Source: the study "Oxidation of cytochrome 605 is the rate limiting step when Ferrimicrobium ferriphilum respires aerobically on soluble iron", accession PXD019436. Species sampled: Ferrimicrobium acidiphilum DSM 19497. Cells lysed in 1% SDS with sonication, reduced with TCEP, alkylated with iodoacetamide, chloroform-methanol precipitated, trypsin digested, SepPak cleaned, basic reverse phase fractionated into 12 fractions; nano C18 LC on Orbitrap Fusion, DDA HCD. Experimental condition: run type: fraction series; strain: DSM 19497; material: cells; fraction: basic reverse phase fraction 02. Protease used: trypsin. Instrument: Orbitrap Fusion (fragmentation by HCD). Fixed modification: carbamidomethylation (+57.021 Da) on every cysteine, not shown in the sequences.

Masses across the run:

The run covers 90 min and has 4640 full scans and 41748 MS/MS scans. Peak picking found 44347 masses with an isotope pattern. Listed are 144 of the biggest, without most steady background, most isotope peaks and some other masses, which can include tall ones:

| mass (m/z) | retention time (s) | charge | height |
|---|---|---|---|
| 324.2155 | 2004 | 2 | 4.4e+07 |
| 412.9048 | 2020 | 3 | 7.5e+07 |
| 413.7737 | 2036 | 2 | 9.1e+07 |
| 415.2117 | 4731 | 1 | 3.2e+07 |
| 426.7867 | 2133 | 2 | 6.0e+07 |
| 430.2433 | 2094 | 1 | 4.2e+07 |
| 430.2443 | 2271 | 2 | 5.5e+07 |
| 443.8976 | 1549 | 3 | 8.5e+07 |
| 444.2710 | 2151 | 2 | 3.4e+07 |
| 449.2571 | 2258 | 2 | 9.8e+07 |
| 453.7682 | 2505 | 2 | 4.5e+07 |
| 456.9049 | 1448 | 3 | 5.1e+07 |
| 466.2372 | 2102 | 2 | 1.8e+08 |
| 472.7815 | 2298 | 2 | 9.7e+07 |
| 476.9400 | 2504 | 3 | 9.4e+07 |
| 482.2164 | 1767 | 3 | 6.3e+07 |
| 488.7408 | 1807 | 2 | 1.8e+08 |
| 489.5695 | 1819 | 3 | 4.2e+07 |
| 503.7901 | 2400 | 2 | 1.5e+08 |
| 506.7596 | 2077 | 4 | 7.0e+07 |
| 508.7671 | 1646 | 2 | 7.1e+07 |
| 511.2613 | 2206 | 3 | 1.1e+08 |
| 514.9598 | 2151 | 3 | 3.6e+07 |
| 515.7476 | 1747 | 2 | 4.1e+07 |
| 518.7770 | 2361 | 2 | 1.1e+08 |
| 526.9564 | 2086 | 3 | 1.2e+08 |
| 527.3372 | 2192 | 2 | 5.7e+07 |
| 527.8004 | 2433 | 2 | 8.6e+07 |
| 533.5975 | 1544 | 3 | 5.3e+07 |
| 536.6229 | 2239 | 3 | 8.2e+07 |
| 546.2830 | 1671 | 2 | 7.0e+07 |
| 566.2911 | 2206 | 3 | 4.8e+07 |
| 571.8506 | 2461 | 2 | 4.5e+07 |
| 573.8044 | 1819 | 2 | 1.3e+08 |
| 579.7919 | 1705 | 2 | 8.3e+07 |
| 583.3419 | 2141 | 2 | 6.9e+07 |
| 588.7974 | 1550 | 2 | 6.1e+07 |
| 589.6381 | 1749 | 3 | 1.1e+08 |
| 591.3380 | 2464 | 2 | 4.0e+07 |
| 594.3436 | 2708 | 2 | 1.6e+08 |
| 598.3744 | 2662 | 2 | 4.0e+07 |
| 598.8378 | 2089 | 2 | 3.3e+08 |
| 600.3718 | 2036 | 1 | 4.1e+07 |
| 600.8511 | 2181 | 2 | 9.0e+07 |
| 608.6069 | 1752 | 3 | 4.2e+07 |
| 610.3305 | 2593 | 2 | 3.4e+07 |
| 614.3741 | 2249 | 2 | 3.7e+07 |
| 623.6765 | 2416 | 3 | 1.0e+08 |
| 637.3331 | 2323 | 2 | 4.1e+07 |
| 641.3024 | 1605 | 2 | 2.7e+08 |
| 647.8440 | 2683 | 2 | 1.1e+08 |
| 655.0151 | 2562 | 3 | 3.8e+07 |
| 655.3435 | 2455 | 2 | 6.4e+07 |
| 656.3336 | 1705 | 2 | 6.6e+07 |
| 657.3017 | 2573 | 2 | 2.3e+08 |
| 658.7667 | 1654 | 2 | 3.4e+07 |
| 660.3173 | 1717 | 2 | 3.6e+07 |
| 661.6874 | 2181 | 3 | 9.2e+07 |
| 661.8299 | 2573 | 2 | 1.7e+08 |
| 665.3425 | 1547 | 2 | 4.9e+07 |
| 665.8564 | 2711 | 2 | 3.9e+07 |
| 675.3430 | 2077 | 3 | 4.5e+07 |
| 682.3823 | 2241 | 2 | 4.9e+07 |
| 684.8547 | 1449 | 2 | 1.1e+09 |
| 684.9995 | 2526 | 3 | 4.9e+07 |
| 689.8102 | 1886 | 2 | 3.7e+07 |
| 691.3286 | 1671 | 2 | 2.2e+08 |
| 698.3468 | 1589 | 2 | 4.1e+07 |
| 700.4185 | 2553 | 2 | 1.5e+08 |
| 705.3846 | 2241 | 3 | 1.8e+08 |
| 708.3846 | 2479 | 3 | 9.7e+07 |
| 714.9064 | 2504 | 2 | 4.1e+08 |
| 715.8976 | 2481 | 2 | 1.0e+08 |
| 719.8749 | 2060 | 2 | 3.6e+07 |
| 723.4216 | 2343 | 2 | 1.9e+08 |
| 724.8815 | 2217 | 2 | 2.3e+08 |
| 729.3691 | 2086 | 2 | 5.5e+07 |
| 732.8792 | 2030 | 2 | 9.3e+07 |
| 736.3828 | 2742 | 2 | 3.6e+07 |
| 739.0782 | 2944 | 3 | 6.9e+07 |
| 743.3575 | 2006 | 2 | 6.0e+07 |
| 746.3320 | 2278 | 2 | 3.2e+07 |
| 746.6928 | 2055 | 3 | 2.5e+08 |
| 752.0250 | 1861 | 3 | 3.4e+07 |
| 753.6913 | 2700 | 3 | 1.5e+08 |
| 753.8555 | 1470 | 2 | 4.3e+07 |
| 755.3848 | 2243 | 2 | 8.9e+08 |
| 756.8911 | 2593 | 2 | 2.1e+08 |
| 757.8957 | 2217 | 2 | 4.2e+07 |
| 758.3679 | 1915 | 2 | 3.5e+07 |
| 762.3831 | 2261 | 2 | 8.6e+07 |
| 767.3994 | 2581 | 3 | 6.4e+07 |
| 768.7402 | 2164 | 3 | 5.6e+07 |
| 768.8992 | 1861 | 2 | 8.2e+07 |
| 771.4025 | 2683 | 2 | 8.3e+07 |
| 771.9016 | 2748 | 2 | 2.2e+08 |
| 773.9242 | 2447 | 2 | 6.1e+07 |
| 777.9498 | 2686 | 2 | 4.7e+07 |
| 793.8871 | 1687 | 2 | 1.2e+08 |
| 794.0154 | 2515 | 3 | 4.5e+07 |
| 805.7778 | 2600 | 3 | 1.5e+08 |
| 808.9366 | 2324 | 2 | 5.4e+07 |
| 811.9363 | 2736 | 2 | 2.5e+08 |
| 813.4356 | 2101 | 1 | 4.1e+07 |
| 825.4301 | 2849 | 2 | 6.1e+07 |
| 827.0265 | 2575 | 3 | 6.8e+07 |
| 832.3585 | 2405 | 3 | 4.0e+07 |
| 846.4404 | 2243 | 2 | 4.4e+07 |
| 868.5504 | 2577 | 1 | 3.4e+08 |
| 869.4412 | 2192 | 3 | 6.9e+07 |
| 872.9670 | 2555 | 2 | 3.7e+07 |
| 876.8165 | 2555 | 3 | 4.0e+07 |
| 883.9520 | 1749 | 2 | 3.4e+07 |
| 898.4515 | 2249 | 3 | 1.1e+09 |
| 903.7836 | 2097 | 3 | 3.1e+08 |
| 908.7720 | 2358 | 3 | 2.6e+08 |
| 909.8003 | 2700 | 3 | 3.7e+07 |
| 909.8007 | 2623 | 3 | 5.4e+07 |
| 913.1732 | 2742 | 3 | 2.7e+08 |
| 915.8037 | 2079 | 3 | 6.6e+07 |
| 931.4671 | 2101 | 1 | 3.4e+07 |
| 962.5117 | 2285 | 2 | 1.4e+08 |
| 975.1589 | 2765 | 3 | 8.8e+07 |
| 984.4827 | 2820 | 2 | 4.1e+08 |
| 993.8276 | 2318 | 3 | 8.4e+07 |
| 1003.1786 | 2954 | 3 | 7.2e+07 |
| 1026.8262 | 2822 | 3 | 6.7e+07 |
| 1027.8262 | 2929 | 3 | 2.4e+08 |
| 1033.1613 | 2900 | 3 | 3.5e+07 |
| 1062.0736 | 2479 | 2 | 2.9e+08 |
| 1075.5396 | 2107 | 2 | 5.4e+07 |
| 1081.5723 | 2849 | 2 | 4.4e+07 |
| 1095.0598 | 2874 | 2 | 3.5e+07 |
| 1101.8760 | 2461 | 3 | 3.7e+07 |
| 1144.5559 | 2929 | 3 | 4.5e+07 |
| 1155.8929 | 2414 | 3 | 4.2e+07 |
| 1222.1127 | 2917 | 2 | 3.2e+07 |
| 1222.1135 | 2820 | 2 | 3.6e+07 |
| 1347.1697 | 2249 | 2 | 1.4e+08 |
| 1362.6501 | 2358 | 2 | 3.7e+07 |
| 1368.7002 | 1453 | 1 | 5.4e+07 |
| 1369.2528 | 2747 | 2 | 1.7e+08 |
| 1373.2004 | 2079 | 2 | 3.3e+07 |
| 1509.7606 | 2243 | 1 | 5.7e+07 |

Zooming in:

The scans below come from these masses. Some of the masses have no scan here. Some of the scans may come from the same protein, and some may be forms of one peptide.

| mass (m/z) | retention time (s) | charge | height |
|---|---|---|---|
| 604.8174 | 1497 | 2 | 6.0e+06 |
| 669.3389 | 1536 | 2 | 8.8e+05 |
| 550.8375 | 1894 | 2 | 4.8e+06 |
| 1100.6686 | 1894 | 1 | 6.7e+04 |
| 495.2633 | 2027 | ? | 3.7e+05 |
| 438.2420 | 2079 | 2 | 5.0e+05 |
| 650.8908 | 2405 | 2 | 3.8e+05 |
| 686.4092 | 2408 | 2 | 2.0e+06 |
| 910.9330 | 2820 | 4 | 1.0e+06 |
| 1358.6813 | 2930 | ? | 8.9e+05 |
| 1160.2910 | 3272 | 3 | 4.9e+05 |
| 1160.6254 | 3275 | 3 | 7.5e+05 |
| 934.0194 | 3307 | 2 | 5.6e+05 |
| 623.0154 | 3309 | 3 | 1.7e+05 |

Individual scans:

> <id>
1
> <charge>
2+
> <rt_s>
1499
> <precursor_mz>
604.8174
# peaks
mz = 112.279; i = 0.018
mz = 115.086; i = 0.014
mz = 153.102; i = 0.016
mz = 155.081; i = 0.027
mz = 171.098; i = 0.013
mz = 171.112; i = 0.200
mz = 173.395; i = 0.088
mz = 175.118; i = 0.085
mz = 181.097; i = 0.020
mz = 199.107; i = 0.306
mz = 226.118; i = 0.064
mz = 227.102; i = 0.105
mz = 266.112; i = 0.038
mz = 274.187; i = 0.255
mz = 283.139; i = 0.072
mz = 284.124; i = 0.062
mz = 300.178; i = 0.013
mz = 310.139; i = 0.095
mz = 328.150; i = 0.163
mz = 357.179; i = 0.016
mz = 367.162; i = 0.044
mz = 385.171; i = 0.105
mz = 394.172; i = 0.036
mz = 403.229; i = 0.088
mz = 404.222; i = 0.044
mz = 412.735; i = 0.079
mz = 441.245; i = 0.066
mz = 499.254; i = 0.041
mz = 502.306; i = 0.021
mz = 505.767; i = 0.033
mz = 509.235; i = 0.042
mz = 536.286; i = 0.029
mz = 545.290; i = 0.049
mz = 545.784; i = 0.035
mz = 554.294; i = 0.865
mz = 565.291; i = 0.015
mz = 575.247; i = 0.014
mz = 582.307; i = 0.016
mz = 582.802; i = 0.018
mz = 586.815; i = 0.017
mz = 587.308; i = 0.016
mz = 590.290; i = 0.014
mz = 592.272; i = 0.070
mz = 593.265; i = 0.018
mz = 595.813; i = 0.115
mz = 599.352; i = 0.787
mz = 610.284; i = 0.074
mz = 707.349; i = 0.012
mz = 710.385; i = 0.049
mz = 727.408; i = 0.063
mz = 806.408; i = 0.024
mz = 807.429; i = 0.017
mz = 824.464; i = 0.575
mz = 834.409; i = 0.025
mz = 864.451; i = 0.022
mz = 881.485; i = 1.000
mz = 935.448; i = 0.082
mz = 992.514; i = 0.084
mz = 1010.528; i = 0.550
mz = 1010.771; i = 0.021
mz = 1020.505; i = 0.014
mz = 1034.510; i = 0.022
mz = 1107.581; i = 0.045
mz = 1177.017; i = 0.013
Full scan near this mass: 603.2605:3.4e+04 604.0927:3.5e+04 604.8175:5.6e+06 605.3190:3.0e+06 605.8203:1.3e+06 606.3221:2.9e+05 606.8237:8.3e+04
Rank 1: TPEGPQPVEVR
Estimated probability: 99%
Also possible: none
Peaks accounted for:
175.118	y1
274.187	y2
403.229	y3
599.352	y5
300.178	y5++
727.408	y6
824.464	y7
412.735	y7++
881.485	y8
441.245	y8++
1010.528	y9
505.767	y9++
1107.581	y10
554.294	y10++
199.107	b2
328.150	b3
385.171	b4
610.284	b6
806.408	b8
935.448	b9
1034.510	b10
710.385	y6-NH3
807.429	y7-NH3
404.222	y7-NH3++
864.451	y8-NH3
992.514	y9-H2O
545.290	y10-H2O++
545.784	y10-NH3++
181.097	b2-H2O
310.139	b3-H2O
367.162	b4-H2O
592.272	b6-H2O
171.112	a2
357.179	a4
595.813	parent-H2O++
155.081	int(GP)
226.118	int(PQ)
227.102	int(PE)
266.112	int(PEG-H2O)
283.139	int(GPQ)
284.124	int(PEG)
509.235	int(PEGPQ)

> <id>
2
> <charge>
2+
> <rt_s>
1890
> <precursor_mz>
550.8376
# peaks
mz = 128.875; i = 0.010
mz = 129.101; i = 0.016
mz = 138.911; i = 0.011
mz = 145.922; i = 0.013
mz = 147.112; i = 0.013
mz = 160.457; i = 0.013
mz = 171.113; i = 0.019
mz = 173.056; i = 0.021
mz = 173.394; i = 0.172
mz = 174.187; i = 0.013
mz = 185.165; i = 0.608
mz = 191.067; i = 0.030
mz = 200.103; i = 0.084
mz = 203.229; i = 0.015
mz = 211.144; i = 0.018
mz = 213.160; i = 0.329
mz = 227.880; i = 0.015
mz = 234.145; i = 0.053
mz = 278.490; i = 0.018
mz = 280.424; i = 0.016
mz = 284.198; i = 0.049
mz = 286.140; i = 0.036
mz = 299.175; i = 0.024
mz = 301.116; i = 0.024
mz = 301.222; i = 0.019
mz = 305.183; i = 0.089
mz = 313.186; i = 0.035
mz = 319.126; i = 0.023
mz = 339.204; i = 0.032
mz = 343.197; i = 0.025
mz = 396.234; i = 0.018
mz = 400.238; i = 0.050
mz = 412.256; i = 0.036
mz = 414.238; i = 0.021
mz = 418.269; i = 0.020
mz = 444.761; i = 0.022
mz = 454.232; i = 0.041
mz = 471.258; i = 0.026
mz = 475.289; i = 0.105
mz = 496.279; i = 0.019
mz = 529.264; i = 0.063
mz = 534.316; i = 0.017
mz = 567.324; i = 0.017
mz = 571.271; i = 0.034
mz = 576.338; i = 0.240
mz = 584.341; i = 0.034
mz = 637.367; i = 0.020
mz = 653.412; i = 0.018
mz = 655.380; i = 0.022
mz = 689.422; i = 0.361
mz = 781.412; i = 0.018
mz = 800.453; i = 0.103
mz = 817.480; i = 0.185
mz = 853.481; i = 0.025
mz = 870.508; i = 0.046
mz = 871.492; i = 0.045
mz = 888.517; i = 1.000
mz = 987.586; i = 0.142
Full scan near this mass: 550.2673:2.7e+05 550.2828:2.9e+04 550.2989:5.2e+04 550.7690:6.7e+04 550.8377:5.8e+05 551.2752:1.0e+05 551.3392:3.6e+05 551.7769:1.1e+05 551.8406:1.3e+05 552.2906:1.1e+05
Rank 1: IVAQLTGIASK
Estimated probability: 99%
Also possible: none
Peaks accounted for:
147.112	y1
234.145	y2
305.183	y3
418.269	y4
475.289	y5
576.338	y6
689.422	y7
817.480	y8
888.517	y9
444.761	y9++
987.586	y10
213.160	b2
284.198	b3
412.256	b4
129.101	y1-H2O
800.453	y8-NH3
400.238	y8-H2O++
870.508	y9-H2O
871.492	y9-NH3
185.165	a2
171.113	int(VA)
200.103	int(AQ)
299.175	int(VAQ)
313.186	int(AQL)
343.197	int(QLT)
414.238	int(AQLT)

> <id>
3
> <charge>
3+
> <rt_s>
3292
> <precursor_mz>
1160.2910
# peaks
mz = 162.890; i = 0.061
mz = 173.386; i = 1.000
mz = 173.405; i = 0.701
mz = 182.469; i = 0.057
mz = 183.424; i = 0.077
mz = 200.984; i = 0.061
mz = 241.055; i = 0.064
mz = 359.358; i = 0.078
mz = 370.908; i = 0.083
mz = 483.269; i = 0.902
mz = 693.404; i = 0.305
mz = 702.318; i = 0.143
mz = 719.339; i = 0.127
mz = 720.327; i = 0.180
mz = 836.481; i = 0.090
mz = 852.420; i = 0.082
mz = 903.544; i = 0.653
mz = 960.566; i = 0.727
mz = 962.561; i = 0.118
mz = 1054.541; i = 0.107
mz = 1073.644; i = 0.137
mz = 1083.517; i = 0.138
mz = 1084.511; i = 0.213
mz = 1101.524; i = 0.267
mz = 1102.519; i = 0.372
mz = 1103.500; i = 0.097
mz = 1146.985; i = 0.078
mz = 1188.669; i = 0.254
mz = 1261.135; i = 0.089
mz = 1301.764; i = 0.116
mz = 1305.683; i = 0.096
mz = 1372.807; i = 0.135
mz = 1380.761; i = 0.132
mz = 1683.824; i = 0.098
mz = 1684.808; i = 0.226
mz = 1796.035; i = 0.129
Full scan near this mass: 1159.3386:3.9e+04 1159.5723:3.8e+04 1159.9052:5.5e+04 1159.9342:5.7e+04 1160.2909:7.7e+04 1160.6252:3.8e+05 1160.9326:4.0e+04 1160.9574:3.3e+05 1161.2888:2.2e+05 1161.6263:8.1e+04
Rank 1: GDFQIGTPEGVPLGSDIPVNLAIN(+0.98)LGPLPLPPGGR
Estimated probability: 90%
Also possible: none
Peaks accounted for:
483.269	y5
693.404	y7
903.544	y9
960.566	y10
1073.644	y11
1188.669	y12
1301.764	y13
1372.807	y14
1796.035	y18
1380.761	y28++
719.339	b7
1101.524	b11
1683.824	b17
702.318	b7-NH3
1083.517	b11-H2O
1084.511	b11-NH3

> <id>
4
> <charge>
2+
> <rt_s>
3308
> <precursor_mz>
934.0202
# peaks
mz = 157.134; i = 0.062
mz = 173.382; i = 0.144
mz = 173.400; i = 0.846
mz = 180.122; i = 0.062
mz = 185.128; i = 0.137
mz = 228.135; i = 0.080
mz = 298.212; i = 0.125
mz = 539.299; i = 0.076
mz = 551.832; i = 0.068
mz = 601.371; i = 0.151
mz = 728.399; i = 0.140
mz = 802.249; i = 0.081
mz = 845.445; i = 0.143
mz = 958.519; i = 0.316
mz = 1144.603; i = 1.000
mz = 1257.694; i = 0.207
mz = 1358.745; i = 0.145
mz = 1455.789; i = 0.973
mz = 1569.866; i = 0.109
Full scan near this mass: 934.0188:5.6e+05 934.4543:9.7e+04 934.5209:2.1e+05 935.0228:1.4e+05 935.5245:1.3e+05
Rank 1: LALNPTIWIEDLAIER
Estimated probability: 99%
Also possible: none
Peaks accounted for:
601.371	y5
845.445	y7
958.519	y8
1144.603	y9
1257.694	y10
1358.745	y11
1455.789	y12
728.399	y12++
185.128	b2
298.212	b3
157.134	a2
228.135	int(LN)

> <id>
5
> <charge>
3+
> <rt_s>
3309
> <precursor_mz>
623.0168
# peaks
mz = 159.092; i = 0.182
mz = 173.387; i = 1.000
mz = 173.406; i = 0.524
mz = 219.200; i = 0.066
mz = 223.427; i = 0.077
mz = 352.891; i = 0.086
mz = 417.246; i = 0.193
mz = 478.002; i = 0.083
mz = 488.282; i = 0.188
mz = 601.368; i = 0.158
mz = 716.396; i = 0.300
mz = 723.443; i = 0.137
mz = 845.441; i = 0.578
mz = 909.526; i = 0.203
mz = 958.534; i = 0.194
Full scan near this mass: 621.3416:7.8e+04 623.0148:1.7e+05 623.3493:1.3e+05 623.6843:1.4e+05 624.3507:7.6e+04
The same neutral mass as scan 4, at another charge and at about the same time. Shared peaks include that scan's y5, y7 and y8.
Rank 1: LALNPTIWIEDLAIER
Estimated probability: 90%
Also possible: none
Peaks accounted for:
417.246	y3
488.282	y4
601.368	y5
716.396	y6
845.441	y7
958.534	y8
723.443	b7
909.526	b8
159.092	imm W

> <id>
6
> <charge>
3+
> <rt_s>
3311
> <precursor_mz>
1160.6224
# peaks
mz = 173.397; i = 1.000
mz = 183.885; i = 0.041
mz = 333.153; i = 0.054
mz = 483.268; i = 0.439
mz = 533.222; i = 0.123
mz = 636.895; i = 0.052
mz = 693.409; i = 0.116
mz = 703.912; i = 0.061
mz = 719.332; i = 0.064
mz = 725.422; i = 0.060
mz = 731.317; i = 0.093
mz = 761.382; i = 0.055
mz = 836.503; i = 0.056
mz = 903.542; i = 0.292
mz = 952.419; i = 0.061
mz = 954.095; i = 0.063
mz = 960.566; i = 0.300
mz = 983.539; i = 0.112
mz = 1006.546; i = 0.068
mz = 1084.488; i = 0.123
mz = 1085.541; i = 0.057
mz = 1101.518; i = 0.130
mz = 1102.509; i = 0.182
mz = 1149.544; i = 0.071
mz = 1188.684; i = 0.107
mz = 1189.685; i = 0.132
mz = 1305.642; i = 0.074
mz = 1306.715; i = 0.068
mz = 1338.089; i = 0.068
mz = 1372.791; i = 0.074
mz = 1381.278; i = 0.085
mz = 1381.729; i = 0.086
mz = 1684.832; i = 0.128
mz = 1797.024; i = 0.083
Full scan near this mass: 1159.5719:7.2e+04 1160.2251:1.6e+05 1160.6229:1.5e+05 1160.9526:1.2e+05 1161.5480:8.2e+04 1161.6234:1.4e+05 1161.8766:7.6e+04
Rank 1: GDFQIGTPEGVPLGSDIPVNLAIN(+0.98)LGPLPLPPGGR with an M+1 precursor
Estimated probability: 25%
Also possible: GDFQ(+0.98)IGTPEGVPLGSDIPVNLAIN(+0.98)LGPLPLPPGGR - 10%; GDFQIGTPEGVPLGSDIPVN(+0.98)LAIN(+0.98)LGPLPLPPGGR - 5%
Peaks accounted for (first sequence):
483.268	y5
693.409	y7
903.542	y9
960.566	y10
1188.684	y12
1372.791	y14
1189.685	y24++
719.332	b7
1101.518	b11
1084.488	b11-NH3

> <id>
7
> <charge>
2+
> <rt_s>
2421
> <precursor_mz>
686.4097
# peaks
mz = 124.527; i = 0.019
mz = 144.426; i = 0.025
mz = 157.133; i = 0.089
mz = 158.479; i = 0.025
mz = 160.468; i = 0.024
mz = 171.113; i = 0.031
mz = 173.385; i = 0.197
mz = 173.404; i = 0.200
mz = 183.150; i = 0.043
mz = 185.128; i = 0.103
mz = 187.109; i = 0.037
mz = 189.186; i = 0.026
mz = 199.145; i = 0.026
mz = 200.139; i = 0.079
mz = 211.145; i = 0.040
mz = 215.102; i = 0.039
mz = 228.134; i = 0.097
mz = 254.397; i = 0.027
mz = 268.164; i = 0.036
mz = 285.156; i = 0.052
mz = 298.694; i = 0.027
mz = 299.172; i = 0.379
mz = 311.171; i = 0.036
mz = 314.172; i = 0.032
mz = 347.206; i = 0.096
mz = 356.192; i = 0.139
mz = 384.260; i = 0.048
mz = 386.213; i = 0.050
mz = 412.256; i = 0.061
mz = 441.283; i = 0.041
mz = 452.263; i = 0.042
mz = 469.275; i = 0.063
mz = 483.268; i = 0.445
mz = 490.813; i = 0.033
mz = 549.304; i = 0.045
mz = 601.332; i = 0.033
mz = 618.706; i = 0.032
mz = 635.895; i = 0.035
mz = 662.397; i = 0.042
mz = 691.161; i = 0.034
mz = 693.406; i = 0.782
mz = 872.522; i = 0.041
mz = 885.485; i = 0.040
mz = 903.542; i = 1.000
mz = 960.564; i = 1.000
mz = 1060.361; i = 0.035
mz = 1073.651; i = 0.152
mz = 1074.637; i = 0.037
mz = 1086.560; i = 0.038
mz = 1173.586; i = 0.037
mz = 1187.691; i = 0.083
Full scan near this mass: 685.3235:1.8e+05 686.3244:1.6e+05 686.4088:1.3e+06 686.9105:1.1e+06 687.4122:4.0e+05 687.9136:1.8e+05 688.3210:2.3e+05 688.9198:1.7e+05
Against scan 3, this peptide measures about 2107.05 Da lighter. The peaks in common include scan 3's y5, y7, y9, y10 and y11.
Rank 1: AINLGPLPLPPGGR
Estimated probability: 99%
Also possible: none
Peaks accounted for:
386.213	y4
483.268	y5
693.406	y7
347.206	y7++
903.542	y9
960.564	y10
1073.651	y11
1187.691	y12
185.128	b2
299.172	b3
412.256	b4
469.275	b5
549.304	b6-NH3
872.522	b9-NH3
157.133	a2
384.260	a4
441.283	a5
171.113	int(LG)
183.150	int(PL-CO)
200.139	int(IN-CO)
211.145	int(PL)
228.134	int(IN)
268.164	int(LGP)
285.156	int(NLG)

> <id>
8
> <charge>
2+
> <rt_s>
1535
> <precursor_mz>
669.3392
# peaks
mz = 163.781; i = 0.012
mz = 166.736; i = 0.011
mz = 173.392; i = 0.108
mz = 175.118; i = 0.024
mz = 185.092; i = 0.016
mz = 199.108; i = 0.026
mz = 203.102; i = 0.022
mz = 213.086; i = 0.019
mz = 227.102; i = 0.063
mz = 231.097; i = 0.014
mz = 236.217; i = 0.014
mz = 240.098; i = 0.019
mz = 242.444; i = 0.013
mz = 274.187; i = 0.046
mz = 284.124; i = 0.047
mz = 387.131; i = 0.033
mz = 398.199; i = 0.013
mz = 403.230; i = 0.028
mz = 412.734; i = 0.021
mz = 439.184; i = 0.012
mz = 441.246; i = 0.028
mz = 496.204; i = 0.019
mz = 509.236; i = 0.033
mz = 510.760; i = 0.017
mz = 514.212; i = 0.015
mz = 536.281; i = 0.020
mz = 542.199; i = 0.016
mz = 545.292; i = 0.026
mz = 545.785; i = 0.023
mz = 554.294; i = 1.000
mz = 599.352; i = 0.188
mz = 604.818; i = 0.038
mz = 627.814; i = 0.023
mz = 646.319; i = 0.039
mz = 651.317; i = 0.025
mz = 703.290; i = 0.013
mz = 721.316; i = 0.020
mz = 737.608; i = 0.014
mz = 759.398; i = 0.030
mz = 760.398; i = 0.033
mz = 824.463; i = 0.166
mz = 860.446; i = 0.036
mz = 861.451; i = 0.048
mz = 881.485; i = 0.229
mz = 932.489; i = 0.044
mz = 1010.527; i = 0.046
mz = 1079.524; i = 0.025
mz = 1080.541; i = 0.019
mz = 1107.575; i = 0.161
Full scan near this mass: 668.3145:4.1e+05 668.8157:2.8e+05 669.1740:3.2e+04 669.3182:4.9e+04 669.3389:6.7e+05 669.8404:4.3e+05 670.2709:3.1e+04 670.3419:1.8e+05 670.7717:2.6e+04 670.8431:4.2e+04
Compared with scan 1, this peptide measures about 129.04 Da heavier. Shared peaks include that scan's y5, y7, y7++, y8, y8++, y9, y10 and y10++. Shifted by that mass: that scan's b4 to 514.212 (b5 here).
Rank 1: ETPEGPQPVEVR
Estimated probability: 99%
Also possible: none
Peaks accounted for:
175.118	y1
274.187	y2
403.230	y3
599.352	y5
824.463	y7
412.734	y7++
881.485	y8
441.246	y8++
1010.527	y9
1107.575	y10
554.294	y10++
604.818	y11++
231.097	b2
514.212	b5
545.292	y10-H2O++
545.785	y10-NH3++
213.086	b2-H2O
439.184	b4-H2O
496.204	b5-H2O
721.316	b7-H2O
203.102	a2
199.108	int(TP)
227.102	int(PE)
284.124	int(PEG)
509.236	int(PEGPQ)

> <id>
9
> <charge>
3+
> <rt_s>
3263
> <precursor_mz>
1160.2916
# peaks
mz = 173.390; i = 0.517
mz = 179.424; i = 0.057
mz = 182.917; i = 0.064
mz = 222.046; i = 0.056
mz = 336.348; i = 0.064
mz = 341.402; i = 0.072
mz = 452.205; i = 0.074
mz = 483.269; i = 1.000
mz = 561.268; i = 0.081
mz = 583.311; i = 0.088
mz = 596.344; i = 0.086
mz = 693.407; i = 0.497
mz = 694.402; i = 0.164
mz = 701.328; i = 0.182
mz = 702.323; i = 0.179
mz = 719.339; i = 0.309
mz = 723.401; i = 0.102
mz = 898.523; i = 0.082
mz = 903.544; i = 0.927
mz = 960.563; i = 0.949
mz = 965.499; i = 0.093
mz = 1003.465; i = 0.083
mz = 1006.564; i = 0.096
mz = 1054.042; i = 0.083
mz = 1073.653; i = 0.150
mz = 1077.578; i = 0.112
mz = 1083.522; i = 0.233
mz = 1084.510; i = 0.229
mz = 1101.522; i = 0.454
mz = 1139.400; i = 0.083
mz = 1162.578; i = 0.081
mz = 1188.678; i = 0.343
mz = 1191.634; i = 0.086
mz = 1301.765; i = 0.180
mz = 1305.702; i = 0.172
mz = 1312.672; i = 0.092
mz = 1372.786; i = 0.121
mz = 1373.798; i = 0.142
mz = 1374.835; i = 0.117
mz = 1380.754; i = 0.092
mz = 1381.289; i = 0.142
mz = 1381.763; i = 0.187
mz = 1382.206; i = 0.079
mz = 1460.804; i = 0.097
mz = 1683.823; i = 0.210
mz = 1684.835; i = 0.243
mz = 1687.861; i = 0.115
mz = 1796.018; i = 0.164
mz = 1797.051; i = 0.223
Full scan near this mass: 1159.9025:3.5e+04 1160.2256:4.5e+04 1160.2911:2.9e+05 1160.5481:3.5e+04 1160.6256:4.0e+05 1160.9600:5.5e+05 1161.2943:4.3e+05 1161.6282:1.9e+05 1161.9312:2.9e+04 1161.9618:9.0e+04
The same precursor as scan 3 and at about the same time. Shared peaks include that scan's y9, y10, y11, y12, y13, y14, y18 and y28++.
Rank 1: GDFQIGTPEGVPLGSDIPVNLAIN(+0.98)LGPLPLPPGGR
Estimated probability: 90%
Also possible: none
Peaks accounted for:
483.269	y5
596.344	y6
693.407	y7
903.544	y9
960.563	y10
1073.653	y11
1188.678	y12
1301.765	y13
1372.786	y14
1796.018	y18
898.523	y18++
1380.754	y28++
561.268	b5
719.339	b7
1101.522	b11
1683.823	b17
701.328	b7-H2O
702.323	b7-NH3
1083.522	b11-H2O
1084.510	b11-NH3
583.311	int(PLGSDI)
1373.798	y14 isotope
1684.835	b17 isotope

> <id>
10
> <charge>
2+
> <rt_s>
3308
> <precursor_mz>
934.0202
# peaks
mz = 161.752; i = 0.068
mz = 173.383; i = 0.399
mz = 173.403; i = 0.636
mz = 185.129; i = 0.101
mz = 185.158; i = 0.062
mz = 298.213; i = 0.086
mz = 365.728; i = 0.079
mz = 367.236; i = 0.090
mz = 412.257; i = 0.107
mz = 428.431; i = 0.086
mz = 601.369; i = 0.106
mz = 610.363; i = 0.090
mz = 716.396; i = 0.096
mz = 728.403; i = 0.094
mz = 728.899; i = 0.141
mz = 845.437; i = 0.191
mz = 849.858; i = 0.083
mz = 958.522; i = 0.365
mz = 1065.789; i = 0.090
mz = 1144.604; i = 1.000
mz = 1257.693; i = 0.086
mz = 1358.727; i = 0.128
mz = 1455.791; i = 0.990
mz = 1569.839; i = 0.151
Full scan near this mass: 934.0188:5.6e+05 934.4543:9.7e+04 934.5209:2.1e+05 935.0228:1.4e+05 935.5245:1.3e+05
The same precursor as scan 4 and at about the same time. Recurring here: scan 4's y5, y7, y8, y9, y10, y11, y12 and y12++.
Rank 1: LALNPTIWIEDLAIER
Estimated probability: 99%
Also possible: none
Peaks accounted for:
601.369	y5
716.396	y6
845.437	y7
958.522	y8
1144.604	y9
1257.693	y10
1358.727	y11
1455.791	y12
728.403	y12++
1569.839	y13
185.129	b2
298.213	b3
412.257	b4
610.363	b6
728.899	y12++ isotope

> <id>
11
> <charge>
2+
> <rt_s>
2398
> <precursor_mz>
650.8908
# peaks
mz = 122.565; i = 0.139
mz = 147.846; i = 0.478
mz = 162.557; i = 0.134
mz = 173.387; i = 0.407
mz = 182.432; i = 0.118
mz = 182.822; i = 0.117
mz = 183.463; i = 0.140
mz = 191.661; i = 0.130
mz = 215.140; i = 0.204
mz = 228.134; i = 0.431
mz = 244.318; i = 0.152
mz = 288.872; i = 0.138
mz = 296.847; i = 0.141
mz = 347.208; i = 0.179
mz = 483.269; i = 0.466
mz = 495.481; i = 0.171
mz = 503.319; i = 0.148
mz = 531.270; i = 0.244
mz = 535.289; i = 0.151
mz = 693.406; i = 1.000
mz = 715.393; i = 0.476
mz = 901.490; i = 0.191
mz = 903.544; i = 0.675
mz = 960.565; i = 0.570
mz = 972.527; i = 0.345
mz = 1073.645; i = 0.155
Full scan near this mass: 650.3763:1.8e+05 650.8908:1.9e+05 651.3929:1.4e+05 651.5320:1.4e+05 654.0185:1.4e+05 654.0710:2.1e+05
Compared with scan 7, the neutral mass is about 71.04 Da lighter. Recurring here: scan 7's y5, y7, y7++, y9, y10 and y11. Shifted by that mass: scan 7's b3 to 228.134 (b2 here).
Rank 1: INLGPLPLPPGGR
Estimated probability: 90%
Also possible: none
Peaks accounted for:
483.269	y5
693.406	y7
347.208	y7++
903.544	y9
960.565	y10
1073.645	y11
228.134	b2

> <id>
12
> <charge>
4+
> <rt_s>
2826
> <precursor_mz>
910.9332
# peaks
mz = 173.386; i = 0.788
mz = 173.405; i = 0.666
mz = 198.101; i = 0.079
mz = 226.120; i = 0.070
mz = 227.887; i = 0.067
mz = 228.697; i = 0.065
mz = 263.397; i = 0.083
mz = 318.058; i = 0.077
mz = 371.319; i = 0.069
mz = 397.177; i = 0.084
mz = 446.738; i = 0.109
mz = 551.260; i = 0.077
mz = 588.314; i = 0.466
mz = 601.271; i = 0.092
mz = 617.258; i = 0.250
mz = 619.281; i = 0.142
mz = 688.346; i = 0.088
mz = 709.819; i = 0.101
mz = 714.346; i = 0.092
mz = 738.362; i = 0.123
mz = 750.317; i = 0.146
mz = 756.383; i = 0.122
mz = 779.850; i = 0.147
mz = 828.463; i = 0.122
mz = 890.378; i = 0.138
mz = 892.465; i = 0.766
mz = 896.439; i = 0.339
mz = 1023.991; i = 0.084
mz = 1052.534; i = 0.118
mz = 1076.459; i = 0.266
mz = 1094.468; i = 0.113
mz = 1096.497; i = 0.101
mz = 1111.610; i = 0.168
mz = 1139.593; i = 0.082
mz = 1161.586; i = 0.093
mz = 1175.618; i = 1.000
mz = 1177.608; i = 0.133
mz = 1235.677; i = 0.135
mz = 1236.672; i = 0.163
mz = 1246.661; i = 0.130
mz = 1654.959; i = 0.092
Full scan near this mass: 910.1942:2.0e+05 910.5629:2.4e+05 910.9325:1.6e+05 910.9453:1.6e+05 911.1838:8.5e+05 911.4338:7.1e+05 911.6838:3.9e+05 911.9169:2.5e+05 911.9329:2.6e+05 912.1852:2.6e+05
Rank 1: not identified

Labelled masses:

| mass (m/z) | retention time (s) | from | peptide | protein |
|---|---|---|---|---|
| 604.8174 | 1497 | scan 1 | TPEGPQPVEVR | Uncharacterized protein (A0A0D8FYK0) |
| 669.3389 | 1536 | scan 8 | ETPEGPQPVEVR | Uncharacterized protein (A0A0D8FYK0) |
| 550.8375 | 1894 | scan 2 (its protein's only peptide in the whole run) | IVAQLTGIASK | Hydrolase (A0A0D8FV39) (rests on one peptide) |
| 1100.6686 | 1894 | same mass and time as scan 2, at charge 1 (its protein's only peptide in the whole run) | IVAQLTGIASK | Hydrolase (A0A0D8FV39) (rests on one peptide) |
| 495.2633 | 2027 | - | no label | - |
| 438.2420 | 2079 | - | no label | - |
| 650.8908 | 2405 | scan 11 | INLGPLPLPPGGR | Uncharacterized protein (A0A0D8FYK0) |
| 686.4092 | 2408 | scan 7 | AINLGPLPLPPGGR | Uncharacterized protein (A0A0D8FYK0) |
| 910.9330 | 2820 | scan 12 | no label | - |
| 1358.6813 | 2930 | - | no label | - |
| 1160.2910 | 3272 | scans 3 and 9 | GDFQIGTPEGVPLGSDIPVNLAIN(+0.98)LGPLPLPPGGR | Uncharacterized protein (A0A0D8FYK0) |
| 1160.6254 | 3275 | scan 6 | GDFQIGTPEGVPLGSDIPVNLAIN(+0.98)LGPLPLPPGGR with an M+1 precursor (only a guess) | Uncharacterized protein (A0A0D8FYK0), if the peptide is right |
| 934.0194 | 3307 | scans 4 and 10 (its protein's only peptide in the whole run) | LALNPTIWIEDLAIER | fgs (rests on one peptide) |
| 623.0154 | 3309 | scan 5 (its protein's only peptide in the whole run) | LALNPTIWIEDLAIER | fgs (rests on one peptide) |

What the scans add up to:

- Scans 1, 3, 7, 8, 9 and 11: 5 peptides of Uncharacterized protein (FEAC_01460, A0A0D8FYK0). These scans cover residues 43-89 of its 134 residues. Scan 6 may belong here too.